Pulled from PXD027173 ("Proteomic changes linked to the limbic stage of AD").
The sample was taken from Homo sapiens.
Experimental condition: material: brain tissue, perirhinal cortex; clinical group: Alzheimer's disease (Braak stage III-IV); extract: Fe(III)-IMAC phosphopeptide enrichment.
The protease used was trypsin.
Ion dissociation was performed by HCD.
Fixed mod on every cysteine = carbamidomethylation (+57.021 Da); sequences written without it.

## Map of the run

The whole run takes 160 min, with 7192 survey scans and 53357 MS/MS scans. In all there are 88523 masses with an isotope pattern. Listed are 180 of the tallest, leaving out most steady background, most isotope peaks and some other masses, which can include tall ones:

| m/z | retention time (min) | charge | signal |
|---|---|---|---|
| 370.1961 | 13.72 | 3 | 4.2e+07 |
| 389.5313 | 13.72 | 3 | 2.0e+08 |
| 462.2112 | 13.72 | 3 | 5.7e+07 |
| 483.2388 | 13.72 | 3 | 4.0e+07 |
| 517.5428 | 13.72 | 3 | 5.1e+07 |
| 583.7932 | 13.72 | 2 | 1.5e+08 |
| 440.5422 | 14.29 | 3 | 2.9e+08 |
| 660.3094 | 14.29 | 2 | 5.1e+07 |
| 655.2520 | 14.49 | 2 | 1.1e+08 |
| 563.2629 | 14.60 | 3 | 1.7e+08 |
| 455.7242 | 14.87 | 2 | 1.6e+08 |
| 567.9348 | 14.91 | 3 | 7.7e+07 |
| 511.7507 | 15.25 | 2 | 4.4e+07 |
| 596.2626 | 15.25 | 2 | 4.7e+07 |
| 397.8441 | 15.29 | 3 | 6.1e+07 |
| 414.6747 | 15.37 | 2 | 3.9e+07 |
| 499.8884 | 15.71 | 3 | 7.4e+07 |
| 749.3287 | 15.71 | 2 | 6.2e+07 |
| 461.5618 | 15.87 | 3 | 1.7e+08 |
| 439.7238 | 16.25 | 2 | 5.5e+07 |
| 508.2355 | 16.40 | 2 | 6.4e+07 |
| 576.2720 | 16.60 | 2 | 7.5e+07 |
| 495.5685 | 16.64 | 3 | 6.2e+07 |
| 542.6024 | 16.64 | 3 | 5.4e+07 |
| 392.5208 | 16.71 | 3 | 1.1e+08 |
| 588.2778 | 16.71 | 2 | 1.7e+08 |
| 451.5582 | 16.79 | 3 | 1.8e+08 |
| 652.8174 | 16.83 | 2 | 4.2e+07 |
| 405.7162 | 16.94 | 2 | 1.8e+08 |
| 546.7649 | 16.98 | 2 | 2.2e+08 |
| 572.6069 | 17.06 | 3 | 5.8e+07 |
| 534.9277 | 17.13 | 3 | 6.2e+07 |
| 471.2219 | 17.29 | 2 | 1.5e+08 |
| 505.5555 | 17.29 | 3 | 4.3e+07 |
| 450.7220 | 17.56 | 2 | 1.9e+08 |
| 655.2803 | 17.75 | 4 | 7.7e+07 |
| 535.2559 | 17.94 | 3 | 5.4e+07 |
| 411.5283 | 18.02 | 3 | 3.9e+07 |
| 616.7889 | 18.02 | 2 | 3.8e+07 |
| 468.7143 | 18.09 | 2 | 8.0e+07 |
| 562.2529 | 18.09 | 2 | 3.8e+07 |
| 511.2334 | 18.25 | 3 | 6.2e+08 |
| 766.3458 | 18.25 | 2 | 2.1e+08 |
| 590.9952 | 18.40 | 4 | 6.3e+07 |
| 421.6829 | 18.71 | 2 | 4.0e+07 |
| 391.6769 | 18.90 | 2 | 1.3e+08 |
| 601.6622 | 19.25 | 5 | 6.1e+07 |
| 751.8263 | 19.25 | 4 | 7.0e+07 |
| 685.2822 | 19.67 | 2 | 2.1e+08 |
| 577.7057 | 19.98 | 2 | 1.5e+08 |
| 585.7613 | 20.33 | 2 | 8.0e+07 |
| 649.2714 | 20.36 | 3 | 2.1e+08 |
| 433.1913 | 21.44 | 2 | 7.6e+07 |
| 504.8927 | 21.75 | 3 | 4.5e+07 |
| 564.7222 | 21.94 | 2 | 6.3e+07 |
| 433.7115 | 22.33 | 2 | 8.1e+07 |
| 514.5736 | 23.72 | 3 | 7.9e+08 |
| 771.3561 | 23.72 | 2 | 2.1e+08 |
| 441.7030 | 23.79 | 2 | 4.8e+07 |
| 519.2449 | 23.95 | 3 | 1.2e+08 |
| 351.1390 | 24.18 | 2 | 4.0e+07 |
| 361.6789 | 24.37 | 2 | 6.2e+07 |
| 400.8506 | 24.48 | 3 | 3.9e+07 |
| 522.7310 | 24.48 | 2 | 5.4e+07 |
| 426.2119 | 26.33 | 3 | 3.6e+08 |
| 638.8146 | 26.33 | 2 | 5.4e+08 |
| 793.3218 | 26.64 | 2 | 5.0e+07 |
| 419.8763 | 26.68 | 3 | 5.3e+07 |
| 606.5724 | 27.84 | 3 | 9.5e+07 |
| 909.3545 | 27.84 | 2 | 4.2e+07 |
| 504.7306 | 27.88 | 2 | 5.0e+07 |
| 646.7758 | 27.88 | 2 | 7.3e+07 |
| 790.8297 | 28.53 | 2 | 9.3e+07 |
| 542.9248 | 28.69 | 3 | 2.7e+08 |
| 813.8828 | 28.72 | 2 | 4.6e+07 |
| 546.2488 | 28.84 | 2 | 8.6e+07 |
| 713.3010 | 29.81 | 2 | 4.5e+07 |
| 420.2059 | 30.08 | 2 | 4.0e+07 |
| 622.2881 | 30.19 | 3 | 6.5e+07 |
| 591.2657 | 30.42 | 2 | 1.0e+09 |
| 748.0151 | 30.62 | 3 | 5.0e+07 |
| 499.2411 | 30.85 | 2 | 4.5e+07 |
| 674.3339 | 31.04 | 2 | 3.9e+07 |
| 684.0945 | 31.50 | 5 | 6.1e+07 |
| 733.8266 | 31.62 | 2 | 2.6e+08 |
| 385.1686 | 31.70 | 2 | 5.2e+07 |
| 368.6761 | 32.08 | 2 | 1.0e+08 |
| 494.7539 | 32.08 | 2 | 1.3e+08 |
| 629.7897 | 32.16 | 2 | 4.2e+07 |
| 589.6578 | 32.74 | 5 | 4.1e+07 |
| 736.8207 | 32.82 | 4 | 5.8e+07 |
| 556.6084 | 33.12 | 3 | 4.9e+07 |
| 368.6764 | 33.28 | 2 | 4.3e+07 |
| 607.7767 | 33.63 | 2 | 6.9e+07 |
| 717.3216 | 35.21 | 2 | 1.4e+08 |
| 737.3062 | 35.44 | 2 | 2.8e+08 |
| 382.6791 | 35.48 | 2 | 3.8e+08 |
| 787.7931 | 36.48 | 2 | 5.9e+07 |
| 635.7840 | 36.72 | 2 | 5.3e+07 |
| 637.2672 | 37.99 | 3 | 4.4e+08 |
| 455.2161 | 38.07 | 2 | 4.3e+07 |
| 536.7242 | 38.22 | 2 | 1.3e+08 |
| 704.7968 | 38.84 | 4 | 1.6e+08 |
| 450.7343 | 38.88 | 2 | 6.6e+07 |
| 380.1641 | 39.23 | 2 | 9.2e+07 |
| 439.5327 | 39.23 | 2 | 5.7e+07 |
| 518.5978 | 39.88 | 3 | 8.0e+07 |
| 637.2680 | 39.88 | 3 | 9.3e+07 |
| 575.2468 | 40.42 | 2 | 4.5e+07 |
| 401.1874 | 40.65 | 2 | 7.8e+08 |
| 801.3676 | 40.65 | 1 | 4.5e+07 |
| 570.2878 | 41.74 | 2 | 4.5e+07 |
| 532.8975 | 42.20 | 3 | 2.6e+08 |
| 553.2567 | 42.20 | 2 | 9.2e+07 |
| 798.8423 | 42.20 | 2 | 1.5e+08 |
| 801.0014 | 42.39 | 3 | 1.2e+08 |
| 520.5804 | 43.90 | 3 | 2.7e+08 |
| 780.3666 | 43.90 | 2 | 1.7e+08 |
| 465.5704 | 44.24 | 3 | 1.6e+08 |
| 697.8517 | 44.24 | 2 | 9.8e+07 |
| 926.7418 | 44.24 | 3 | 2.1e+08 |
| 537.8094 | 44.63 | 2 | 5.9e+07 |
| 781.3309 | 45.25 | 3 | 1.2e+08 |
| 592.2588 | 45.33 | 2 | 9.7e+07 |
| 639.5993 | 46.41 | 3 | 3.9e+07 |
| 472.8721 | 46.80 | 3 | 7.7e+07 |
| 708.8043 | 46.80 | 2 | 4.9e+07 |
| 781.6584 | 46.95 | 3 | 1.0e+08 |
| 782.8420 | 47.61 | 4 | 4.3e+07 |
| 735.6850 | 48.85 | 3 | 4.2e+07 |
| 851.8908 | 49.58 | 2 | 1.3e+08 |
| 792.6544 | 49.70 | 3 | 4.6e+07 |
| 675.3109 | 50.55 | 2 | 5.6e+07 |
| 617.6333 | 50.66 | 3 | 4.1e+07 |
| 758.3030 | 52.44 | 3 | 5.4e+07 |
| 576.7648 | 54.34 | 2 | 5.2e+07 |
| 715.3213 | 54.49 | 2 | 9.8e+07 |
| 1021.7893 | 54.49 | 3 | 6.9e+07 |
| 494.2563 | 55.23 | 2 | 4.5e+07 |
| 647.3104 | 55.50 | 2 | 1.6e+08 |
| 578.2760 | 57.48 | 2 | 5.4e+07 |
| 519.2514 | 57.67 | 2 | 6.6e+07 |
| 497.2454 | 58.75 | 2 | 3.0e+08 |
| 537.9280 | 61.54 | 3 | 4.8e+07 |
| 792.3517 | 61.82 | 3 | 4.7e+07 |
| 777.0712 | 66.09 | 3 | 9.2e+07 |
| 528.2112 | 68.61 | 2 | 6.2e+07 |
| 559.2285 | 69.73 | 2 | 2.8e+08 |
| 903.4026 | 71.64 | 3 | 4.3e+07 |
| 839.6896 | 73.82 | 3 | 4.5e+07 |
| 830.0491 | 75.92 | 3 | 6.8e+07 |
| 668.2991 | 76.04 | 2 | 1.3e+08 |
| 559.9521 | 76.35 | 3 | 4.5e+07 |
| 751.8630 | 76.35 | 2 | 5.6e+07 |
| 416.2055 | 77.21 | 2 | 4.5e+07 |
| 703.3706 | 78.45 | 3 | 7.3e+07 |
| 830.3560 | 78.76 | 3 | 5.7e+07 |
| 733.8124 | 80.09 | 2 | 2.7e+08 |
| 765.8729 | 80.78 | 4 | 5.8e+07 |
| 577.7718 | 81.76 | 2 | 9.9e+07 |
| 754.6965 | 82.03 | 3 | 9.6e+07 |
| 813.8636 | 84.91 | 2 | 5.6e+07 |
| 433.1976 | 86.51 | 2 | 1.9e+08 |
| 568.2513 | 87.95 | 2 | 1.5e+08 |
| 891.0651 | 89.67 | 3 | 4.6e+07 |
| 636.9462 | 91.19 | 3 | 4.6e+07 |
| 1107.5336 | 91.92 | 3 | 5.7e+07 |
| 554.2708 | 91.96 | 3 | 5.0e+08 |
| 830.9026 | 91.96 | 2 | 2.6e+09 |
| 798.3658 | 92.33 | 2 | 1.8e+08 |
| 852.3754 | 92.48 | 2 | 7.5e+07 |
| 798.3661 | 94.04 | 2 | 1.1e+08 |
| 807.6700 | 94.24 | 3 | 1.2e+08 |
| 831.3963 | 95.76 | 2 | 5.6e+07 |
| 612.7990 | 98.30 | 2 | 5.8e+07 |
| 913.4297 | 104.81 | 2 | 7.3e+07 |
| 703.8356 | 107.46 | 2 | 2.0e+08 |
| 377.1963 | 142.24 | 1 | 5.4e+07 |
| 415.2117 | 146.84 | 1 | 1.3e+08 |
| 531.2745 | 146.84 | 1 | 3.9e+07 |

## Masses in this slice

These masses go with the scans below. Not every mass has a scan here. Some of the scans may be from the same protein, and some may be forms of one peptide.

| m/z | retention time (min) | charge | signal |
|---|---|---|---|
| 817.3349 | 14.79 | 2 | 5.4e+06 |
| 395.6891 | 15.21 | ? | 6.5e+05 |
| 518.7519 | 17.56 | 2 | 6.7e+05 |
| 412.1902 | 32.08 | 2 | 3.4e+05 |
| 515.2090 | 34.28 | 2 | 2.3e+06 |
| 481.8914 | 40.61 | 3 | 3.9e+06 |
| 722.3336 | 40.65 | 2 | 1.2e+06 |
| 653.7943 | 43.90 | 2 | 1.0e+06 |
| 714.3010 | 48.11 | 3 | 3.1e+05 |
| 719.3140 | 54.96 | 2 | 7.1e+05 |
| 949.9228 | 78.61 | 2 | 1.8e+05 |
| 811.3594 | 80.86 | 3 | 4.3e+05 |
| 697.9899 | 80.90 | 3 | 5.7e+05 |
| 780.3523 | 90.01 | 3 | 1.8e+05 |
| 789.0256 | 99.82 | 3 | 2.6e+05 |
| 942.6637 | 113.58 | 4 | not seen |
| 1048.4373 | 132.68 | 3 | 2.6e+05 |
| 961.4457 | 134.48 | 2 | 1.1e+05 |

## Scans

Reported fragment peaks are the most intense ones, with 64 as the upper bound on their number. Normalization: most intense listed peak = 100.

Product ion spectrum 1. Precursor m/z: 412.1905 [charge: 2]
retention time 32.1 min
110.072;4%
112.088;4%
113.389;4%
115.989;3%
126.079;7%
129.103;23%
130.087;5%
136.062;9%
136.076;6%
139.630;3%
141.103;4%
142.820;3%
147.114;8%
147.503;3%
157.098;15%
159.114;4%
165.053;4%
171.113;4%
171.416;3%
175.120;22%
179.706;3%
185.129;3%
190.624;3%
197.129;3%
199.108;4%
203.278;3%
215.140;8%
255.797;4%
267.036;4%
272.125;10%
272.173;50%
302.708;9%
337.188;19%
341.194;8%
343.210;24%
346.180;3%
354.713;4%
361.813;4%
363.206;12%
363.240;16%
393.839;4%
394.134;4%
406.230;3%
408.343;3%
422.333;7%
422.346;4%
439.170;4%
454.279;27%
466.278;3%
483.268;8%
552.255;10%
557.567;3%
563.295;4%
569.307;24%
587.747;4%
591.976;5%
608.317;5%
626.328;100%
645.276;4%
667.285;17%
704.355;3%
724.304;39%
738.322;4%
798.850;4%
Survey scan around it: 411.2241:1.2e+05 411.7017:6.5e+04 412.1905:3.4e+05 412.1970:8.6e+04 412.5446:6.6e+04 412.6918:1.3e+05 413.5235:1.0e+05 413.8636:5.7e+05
Rank 1: VGDLS(ph)PR (near certain, 99%)
Peak annotations:
112.088,imm R-NH3
129.103,a2
157.098,b2
175.120,y1
272.125,b3
272.173,y2
341.194,y3-H3PO4
439.170,y3
454.279,y4-H3PO4
552.255,y4
569.307,y5-H3PO4
626.328,y6-H3PO4
667.285,y5
724.304,y6

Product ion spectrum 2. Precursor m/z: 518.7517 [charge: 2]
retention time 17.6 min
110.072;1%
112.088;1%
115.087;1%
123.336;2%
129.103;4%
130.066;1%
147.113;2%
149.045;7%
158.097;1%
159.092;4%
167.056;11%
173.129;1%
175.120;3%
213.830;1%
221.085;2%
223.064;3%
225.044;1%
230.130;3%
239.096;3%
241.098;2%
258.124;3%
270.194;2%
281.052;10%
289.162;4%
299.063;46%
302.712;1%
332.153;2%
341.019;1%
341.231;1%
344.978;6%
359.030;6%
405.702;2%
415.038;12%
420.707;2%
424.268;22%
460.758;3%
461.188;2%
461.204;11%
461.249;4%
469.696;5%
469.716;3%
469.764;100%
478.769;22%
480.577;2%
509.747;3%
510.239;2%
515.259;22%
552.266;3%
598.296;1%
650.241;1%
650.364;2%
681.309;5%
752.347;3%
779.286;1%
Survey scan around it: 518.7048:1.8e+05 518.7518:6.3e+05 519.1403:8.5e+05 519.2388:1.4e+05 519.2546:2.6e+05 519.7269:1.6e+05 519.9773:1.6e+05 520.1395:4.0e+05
Rank 1: RLAT(ph)PEGGR (near certain, 99%)
Peak annotations:
112.088,imm R-NH3
175.120,y1
270.194,b2
289.162,y3
341.231,b3
424.268,b4-H3PO4
469.764,precursor-H3PO4++
509.747,precursor-H2O++
510.239,precursor-NH3++
515.259,y5
598.296,y6-H3PO4
650.364,b6-H3PO4

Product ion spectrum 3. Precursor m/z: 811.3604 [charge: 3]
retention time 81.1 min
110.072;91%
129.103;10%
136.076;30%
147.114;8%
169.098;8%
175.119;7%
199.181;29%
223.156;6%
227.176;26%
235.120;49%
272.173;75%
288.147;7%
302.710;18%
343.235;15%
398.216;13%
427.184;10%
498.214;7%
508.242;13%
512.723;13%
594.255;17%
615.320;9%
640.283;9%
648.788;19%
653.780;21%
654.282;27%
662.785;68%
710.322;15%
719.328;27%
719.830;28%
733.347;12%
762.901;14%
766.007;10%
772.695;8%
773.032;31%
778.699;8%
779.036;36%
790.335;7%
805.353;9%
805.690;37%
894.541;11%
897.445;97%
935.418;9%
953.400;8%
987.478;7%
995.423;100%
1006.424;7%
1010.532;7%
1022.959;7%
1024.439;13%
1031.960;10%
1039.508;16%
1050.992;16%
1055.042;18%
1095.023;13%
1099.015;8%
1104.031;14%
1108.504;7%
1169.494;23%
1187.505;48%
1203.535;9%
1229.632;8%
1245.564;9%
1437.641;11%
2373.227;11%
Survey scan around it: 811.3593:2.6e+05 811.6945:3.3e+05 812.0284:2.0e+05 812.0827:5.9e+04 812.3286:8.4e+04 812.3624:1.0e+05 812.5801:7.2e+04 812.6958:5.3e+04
Rank 1: HPAEEPEYAYHIPSSLDGS(ph)PR (very likely, 95%)
Peak annotations:
110.072,imm H
136.076,imm Y
169.098,int. PA
175.119,y1
235.120,b2
272.173,y2
288.147,b3-H2O
398.216,y4-H3PO4
427.184,int. PAEE
498.214,y9++
512.723,b9++
594.255,b10++
653.780,b11-H2O++
654.282,b11-H2O++ isotope
662.785,b11++
710.322,b12-H2O++
719.328,b12++
719.830,b12++ isotope
778.699,precursor-H3PO4+++
790.335,b7
805.353,precursor-H2O+++
805.690,precursor-NH3+++
897.445,y9-H3PO4
953.400,b8
995.423,y9
1006.424,b9-H2O
1010.532,y10-H3PO4
1024.439,b9
1031.960,b19-H3PO4++
1099.015,y20-H3PO4++
1108.504,y10
1169.494,b10-H2O
1187.505,b10
1245.564,y11
1437.641,b12

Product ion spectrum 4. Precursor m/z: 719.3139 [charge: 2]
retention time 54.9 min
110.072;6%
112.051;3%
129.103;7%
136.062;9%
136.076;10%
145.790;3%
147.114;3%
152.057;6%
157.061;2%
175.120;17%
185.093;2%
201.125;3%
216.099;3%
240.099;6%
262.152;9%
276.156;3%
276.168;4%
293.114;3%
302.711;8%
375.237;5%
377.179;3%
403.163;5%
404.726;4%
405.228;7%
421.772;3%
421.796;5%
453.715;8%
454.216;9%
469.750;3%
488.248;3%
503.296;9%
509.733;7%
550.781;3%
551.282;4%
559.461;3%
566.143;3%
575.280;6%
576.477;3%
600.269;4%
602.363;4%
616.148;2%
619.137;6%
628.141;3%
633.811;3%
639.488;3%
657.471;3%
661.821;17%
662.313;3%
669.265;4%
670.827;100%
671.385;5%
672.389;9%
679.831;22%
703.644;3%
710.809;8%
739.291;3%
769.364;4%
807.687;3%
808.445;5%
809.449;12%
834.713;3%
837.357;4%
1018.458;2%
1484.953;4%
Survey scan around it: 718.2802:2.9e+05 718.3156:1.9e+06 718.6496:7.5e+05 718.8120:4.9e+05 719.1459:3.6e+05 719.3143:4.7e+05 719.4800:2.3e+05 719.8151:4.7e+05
Rank 1: (pyro)-QQYEHS(ph)VQISR (near certain, 99%)
Peak annotations:
110.072,imm H
136.076,imm Y
175.120,y1
240.099,b2
262.152,y2
375.237,y3
403.163,b3
404.726,y7-H3PO4++
453.715,y7++
454.216,y7++ isotope
503.296,y4
550.781,y9-H3PO4++
602.363,y5
669.265,b5
671.385,y6-H3PO4
769.364,y6
808.445,y7-H3PO4
837.357,b7-H3PO4

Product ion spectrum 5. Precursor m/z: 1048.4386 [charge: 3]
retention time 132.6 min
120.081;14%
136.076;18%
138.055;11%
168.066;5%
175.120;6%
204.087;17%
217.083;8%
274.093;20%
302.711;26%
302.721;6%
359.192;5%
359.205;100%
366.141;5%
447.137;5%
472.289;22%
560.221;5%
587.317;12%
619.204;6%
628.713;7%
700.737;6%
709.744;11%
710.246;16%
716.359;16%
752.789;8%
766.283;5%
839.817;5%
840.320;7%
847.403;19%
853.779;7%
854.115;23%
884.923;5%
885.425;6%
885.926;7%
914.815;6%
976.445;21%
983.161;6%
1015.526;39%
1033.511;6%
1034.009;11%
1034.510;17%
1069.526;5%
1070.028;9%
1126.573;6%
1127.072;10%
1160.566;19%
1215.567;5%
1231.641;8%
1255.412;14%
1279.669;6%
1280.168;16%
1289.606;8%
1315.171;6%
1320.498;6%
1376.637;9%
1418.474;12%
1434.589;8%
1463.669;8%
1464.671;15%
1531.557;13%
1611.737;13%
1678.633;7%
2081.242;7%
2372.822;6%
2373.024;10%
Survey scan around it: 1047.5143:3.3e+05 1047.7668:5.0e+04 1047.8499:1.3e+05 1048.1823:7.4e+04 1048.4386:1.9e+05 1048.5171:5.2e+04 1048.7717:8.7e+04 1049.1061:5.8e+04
Rank 1: TDSTHS(ph)SNESEYIFSSEIAEMEDIPSR at M+2 (long shot, 25%) / TDS(ph)THSSNESEYIFSSEIAEMEDIPSR at M+2 (long shot, 25%) / TDSTHSS(ph)NESEYIFSSEIAEMEDIPSR at M+2 (long shot, 20%) / TDST(ph)HSSNESEYIFSSEIAEMEDIPSR at M+2 (long shot, 15%)
Too few site-determining ions to place the modification firmly.
Peak annotations under the best match:
120.081,imm F
136.076,imm Y
175.120,y1
217.083,b2
359.205,y3
447.137,b8-NH3++
472.289,y4
587.317,y5
619.204,b11-H2O++
700.737,b12-H2O++
709.744,b12++
710.246,b12++ isotope
716.359,y6
766.283,b13++
839.817,b14++
840.320,b14++ isotope
847.403,y7
976.445,y8
1160.566,y10
1255.412,b11
1289.606,y11
1320.498,b12-H3PO4
1376.637,y12
1418.474,b12
1463.669,y13
1464.671,y13 isotope
1531.557,b13
1678.633,b14

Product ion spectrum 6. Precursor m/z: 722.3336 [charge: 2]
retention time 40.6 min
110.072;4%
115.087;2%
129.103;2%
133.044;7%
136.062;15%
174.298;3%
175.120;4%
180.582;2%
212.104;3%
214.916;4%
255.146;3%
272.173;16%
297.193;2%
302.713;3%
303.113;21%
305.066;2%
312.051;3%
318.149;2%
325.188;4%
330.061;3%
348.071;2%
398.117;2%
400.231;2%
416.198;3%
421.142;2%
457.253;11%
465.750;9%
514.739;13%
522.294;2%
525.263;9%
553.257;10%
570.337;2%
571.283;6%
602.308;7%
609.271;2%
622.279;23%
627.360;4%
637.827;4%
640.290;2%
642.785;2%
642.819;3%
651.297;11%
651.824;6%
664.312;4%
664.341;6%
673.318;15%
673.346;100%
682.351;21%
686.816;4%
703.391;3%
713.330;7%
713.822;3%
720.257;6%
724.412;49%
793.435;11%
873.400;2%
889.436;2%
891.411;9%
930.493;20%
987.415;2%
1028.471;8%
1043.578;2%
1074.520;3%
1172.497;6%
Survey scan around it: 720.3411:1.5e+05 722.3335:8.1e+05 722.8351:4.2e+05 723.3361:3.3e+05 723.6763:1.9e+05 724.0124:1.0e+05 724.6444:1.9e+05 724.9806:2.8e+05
Rank 1: AACLHS(ph)PGLGQPR (near certain, 99%)
Peak annotations:
110.072,imm H
115.087,a2
133.044,imm C(cam)
175.120,y1
255.146,y2-NH3
272.173,y2
303.113,b3
305.066,int. HS(ph)
325.188,int. PGLG
400.231,y3
416.198,b4
457.253,y4
465.750,y9-H3PO4++
514.739,y9++
522.294,y10-H3PO4++
525.263,a5
553.257,b5
570.337,y5
571.283,y10++
602.308,y11-H3PO4++
622.279,b6-H3PO4
627.360,y6
637.827,y12-H3PO4++
642.785,y11-NH3++
651.297,y11++
673.346,precursor-H3PO4++
686.816,y12++
713.330,precursor-H2O++
713.822,precursor-NH3++
720.257,b6
724.412,y7
793.435,y8-H3PO4
873.400,y8-H2O
889.436,b9-H3PO4
891.411,y8
930.493,y9-H3PO4
987.415,b9
1028.471,y9
1043.578,y10-H3PO4
1074.520,b11-H3PO4
1172.497,b11

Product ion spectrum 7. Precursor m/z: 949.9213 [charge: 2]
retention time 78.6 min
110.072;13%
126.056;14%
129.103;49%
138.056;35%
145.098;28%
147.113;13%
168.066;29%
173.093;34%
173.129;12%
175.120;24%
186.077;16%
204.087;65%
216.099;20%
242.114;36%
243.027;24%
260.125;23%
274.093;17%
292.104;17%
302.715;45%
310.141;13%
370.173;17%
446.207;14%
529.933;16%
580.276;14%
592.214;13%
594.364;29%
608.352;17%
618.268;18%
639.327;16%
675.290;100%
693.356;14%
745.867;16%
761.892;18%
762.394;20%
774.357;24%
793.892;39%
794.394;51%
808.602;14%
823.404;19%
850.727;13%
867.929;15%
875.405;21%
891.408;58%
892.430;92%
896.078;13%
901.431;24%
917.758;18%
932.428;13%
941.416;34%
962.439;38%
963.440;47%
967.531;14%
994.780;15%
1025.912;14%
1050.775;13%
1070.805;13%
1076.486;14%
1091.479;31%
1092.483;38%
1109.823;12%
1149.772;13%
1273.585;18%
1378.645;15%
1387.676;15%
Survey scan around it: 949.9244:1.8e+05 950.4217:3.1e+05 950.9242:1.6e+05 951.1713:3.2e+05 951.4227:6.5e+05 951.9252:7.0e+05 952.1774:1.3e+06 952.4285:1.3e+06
Rank 1: QASQLS(ph)LESTVGPCGER (very likely, 90%) / QAS(ph)QLSLESTVGPCGER (long shot, 5%)
Too few site-determining ions to place the modification firmly.
Peak annotations under the best match:
175.120,y1
618.268,y5
675.290,y6
774.357,y7
875.405,y8
941.416,precursor-NH3++
962.439,y9
1091.479,y10
1092.483,y10 isotope
1273.585,y12-H3PO4

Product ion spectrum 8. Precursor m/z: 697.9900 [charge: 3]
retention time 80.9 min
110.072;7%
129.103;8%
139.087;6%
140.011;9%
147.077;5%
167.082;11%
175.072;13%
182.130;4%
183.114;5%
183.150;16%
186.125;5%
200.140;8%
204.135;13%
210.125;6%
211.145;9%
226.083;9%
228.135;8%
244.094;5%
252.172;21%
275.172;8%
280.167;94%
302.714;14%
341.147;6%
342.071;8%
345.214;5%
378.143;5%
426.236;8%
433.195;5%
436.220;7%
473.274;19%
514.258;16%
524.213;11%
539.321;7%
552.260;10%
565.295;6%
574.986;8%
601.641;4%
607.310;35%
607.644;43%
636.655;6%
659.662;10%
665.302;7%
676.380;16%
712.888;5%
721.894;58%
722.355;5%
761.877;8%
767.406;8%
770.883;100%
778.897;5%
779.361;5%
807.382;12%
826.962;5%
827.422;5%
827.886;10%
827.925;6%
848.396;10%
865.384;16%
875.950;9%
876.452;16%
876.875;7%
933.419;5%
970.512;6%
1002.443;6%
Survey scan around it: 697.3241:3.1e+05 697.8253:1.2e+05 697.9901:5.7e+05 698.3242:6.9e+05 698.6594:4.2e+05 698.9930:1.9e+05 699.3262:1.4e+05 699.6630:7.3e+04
Rank 1: SSS(ph)PLPTVQLHPQS(ph)PTAGK (very likely, 95%)
Peak annotations:
110.072,imm H
129.103,y1-H2O
147.077,a2
175.072,b2
186.125,y2-H2O
204.135,y2
228.135,y5-H2O++
244.094,b3-H3PO4
275.172,y3
341.147,b4-H3PO4
342.071,b3
378.143,int. S(ph)PL
426.236,int. PTVQ
433.195,y8++
473.274,y5
539.321,int. PTVQL
676.380,int. PTVQLH
721.894,y14-H3PO4++
722.355,y13++
761.877,y14-H2O++
767.406,y8-H3PO4
770.883,y14++
826.962,y16-H3PO4++
827.422,y15++
827.925,y15++ isotope
865.384,y8
875.950,y16++
876.452,y16++ isotope
1002.443,y9

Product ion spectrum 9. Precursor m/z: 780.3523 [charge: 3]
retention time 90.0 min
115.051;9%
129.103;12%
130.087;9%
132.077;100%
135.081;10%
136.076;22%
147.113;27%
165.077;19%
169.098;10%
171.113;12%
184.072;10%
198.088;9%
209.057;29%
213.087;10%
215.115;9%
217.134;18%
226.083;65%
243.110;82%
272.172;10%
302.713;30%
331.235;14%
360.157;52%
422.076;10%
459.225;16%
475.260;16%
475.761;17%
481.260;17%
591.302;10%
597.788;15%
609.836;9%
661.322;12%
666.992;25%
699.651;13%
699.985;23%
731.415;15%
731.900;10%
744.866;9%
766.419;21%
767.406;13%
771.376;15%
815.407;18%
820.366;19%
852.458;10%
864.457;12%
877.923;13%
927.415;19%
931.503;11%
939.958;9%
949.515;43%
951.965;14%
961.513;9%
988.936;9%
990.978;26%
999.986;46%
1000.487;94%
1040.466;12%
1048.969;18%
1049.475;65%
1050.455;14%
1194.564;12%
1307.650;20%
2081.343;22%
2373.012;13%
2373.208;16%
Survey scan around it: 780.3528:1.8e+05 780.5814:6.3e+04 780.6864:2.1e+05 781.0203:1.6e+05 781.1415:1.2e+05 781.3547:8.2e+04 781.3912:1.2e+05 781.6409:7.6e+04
Rank 1: NQPFDVNTSGYS(ph)PPHTADALK (very likely, 85%)
Peak annotations:
129.103,y1-H2O
130.087,y1-NH3
136.076,imm Y
147.113,y1
215.115,a2
226.083,b2-NH3
243.110,b2
331.235,y3
360.157,int. PFD
459.225,int. PFDV
475.260,y9++
475.761,y9++ isotope
591.302,y11-H3PO4++
699.651,y19+++
699.985,y19+++ isotope
852.458,y8
877.923,y17-H3PO4++
931.503,y9-H2O
949.515,y9
999.986,y19-H3PO4++
1000.487,y19-H3PO4++ isotope
1040.466,y19-NH3++
1048.969,y19++

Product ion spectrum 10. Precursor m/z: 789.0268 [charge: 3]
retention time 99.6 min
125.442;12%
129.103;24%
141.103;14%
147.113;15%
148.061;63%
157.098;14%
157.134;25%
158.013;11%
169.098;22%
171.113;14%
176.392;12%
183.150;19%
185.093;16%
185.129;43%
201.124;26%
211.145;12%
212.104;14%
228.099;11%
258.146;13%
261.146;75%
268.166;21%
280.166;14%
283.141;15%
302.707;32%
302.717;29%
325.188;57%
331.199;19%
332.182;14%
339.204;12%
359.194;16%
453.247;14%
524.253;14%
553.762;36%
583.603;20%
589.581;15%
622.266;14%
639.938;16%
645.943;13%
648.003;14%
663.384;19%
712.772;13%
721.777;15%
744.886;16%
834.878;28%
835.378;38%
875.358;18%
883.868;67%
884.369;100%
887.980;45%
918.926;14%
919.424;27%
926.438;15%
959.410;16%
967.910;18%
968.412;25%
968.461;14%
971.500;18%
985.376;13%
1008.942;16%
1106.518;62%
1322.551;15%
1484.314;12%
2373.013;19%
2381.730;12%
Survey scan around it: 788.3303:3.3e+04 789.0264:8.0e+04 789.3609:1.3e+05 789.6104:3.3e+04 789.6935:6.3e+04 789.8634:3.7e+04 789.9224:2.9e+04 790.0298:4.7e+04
Rank 1: EKEAAGGNDSS(ph)GATSPINPAVALE (toss-up, 55%) / EKEAAGGNDSSGATS(ph)PINPAVALE (long shot, 25%) / EKEAAGGNDSSGAT(ph)SPINPAVALE (long shot, 10%)
Too few site-determining ions to place the modification firmly.
Peak annotations under the best match:
148.061,y1
185.093,b3-H2O++
258.146,b2
261.146,y2
268.166,int. PAV
283.141,int. NPA
325.188,int. PIN
332.182,y3
339.204,int. PAVA
359.194,a3
712.772,b15-H2O++
721.777,b15++
834.878,b18-H3PO4++
835.378,b18-H3PO4++ isotope
875.358,b18-NH3++
883.868,b18++
884.369,b18++ isotope
918.926,b20-H3PO4++
919.424,b20-H3PO4++ isotope
959.410,b10
967.910,b20++
968.412,b20++ isotope
968.461,b21-H3PO4++
1008.942,b21-NH3++

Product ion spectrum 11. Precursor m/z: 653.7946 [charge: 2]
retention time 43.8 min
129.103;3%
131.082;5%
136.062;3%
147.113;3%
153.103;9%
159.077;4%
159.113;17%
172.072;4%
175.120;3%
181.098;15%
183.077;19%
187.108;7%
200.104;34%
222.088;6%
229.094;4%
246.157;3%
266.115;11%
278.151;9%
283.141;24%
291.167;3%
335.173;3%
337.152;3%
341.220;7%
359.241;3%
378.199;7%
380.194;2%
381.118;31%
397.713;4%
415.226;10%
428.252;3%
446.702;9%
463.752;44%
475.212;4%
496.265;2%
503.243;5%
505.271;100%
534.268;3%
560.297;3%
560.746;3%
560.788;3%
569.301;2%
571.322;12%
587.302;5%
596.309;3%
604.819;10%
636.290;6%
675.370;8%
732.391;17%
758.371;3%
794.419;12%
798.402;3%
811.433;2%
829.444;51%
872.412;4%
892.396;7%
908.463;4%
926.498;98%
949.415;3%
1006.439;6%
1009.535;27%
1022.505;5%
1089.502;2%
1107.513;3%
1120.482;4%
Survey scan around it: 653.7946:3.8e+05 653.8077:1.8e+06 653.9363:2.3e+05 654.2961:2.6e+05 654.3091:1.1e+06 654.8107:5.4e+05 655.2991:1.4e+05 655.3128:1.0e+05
Rank 1: SVNGGPGS(ph)PDLAR (near certain, 99%)
Peak annotations:
159.113,a2
175.120,y1
187.108,b2
246.157,y2
283.141,b3-H2O
359.241,y3
397.713,y8-H3PO4++
446.702,y8++
475.212,y9++
560.746,y11++
571.322,y5
794.419,y8-H3PO4
892.396,y8
908.463,y10-H3PO4
949.415,y9
1006.439,y10
1022.505,y11-H3PO4
1120.482,y11

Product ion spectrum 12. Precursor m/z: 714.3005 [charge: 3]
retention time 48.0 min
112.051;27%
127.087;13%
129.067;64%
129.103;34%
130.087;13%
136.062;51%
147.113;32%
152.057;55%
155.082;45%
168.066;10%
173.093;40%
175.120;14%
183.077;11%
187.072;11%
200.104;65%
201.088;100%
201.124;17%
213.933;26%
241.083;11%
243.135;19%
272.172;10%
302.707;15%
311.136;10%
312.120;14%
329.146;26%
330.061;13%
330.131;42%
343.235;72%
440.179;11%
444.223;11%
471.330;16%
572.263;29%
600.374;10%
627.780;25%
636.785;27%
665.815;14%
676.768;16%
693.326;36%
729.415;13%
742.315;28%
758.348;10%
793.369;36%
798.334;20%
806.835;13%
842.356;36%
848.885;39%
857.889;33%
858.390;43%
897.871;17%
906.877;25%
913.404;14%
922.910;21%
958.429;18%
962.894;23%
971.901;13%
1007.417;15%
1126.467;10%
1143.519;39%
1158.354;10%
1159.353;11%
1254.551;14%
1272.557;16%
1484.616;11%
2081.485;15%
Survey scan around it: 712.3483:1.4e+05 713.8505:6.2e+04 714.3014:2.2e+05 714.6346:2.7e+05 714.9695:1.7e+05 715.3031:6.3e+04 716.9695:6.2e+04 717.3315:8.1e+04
Rank 1: GAAEEAELEDS(ph)DDEEKPVK (near certain, 99%)
Peak annotations:
129.067,b2
129.103,y1-H2O
130.087,y1-NH3
147.113,y1
173.093,int. AE-CO
183.077,int. AE-H2O
200.104,b3
201.088,int. AE
243.135,int. EL
311.136,b4-H2O
312.120,int. AEE-H2O
329.146,b4
330.131,int. AEE
343.235,y3
440.179,b5-H2O
471.330,y4
572.263,y10-H3PO4++
600.374,y5
636.785,y11-H3PO4++
676.768,y11-H2O++
693.326,y12-H3PO4++
729.415,y6
742.315,y12++
793.369,y14-H3PO4++
806.835,y13++
842.356,y14++
857.889,y15-H3PO4++
858.390,y15-H3PO4++ isotope
897.871,y15-H2O++
906.877,y15++
962.894,y16-NH3++
1126.467,y9
1143.519,y10-H3PO4
1272.557,y11-H3PO4

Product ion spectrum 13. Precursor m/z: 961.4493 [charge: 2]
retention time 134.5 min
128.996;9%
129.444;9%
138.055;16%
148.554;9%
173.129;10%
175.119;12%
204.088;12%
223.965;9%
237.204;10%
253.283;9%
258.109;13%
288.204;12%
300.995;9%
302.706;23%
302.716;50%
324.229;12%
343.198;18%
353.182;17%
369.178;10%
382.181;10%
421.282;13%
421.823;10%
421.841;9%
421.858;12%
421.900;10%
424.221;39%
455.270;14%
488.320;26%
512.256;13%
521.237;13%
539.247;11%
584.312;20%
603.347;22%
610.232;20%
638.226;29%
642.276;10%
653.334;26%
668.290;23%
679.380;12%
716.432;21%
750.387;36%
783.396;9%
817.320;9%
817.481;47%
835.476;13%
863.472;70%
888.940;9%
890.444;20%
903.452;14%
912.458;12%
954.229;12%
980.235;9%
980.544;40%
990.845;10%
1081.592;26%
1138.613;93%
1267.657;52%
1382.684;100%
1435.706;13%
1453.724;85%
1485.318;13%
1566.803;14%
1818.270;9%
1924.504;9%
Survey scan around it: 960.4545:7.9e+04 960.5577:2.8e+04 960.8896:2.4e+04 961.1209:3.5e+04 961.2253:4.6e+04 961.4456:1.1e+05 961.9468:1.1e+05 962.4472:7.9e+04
Rank 1: TS(ph)SIADEGTYTLDSILR (toss-up, 45%) / T(ph)SSIADEGTYTLDSILR (long shot, 30%) / TSS(ph)IADEGTYTLDSILR (long shot, 25%)
Too few site-determining ions to place the modification firmly.
Peak annotations under the best match:
175.119,y1
258.109,b3-H3PO4
288.204,y2
488.320,y4
603.347,y5
716.432,y6
817.481,y7
912.458,precursor-H3PO4++
980.544,y8
1081.592,y9
1138.613,y10
1267.657,y11
1382.684,y12
1435.706,y13-H2O
1453.724,y13
1566.803,y14

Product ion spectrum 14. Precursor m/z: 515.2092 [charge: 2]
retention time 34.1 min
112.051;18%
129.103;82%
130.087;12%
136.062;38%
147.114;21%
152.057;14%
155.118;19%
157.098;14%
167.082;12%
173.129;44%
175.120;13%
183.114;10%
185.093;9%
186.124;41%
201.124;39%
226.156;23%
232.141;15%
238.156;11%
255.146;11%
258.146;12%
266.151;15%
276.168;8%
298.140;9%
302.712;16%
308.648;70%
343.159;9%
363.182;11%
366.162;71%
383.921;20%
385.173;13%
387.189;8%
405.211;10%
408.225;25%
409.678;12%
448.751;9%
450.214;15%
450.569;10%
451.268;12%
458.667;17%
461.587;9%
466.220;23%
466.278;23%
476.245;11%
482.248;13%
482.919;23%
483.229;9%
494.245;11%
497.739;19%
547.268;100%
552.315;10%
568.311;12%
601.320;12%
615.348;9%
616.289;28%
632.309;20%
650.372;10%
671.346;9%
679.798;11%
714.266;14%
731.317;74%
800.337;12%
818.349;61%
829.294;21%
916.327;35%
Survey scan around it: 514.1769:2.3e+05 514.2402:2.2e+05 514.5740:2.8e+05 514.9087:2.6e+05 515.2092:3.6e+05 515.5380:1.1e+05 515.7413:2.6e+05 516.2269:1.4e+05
Rank 1: LSDS(ph)PSMGR (near certain, 99%)
Peak annotations:
157.098,int. PS-CO
167.082,int. PS-H2O
173.129,a2
175.120,y1
183.114,b2-H2O
185.093,int. PS
201.124,b2
232.141,y2
298.140,b3-H2O
308.648,y6-H3PO4++
363.182,y3
366.162,y7-H3PO4++
385.173,b4-H3PO4
409.678,y8-H3PO4++
450.214,y4
458.667,y8++
466.220,precursor-H3PO4++
547.268,y5
616.289,y6-H3PO4
714.266,y6
731.317,y7-H3PO4
818.349,y8-H3PO4
829.294,y7
916.327,y8

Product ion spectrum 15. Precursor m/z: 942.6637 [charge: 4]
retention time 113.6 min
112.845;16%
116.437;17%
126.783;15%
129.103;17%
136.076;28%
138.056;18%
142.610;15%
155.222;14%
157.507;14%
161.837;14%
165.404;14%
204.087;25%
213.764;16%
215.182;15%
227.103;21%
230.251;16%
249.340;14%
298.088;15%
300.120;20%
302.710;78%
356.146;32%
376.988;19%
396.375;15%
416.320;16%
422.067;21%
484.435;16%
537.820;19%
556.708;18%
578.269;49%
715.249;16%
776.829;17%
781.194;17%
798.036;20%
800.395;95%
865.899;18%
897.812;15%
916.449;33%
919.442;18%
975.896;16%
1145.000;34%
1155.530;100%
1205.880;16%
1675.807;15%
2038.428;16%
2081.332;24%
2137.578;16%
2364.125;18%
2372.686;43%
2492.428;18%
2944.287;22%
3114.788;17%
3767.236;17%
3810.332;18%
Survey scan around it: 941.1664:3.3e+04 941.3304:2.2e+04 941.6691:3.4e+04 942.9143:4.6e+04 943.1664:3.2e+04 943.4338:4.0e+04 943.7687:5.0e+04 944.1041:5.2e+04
Rank 1: no confident match

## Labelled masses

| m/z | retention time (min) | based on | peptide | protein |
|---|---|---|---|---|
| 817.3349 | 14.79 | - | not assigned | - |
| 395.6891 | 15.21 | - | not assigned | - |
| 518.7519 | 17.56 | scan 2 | RLAT(ph)PEGGR | ADGRA1 |
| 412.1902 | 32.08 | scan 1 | VGDLS(ph)PR | SEC14L2 |
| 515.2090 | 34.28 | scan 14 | LSDS(ph)PSMGR | PCDH7 |
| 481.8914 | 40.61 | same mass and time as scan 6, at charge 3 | AACLHS(ph)PGLGQPR | ADGRA1 |
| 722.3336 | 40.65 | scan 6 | AACLHS(ph)PGLGQPR | ADGRA1 |
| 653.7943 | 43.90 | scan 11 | SVNGGPGS(ph)PDLAR | PCDH7 |
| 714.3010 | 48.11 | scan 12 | GAAEEAELEDS(ph)DDEEKPVK | TFIP11 |
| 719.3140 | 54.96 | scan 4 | (pyro)-QQYEHS(ph)VQISR | SEC14L2 |
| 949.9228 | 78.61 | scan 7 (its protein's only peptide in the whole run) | QASQLS(ph)LESTVGPCGER (site uncertain) | RIMS4 (rests on one peptide) |
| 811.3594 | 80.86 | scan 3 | HPAEEPEYAYHIPSSLDGS(ph)PR | ADGRA1 |
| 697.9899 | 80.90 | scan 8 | SSS(ph)PLPTVQLHPQS(ph)PTAGK | PCDH7 |
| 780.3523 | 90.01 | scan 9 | NQPFDVNTSGYS(ph)PPHTADALK | ARHGAP20 |
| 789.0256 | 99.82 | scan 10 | EKEAAGGNDSS(ph)GATSPINPAVALE (site uncertain) | L1CAM |
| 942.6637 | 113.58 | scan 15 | not assigned | - |
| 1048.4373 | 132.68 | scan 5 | TDSTHS(ph)SNESEYIFSSEIAEMEDIPSR at M+2 (site uncertain) | MYO5A |
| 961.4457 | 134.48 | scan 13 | TS(ph)SIADEGTYTLDSILR (site uncertain) | MYO5A |

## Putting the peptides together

- Scans 1 and 4: 2 peptides of SEC14-like protein 2 (SEC14L2, O76054). These scans cover residues 5-11 and 276-286 of its 403 residues.
- Scans 2, 3 and 6: 3 peptides of Adhesion G protein-coupled receptor A1 (ADGRA1, Q86SQ6). These scans cover residues 220-228, 341-353 and 429-449 of its 560 residues.
- Scans 5 and 13: 2 peptides of Unconventional myosin-Va (MYO5A, Q9Y4I1). These scans cover residues 1113-1139 and 1650-1666 of its 1855 residues.
- Scans 8, 11 and 14: 3 peptides of Protocadherin-7 (PCDH7, O60245). These scans cover residues 971-979, 982-994 and 998-1016 of its 1069 residues.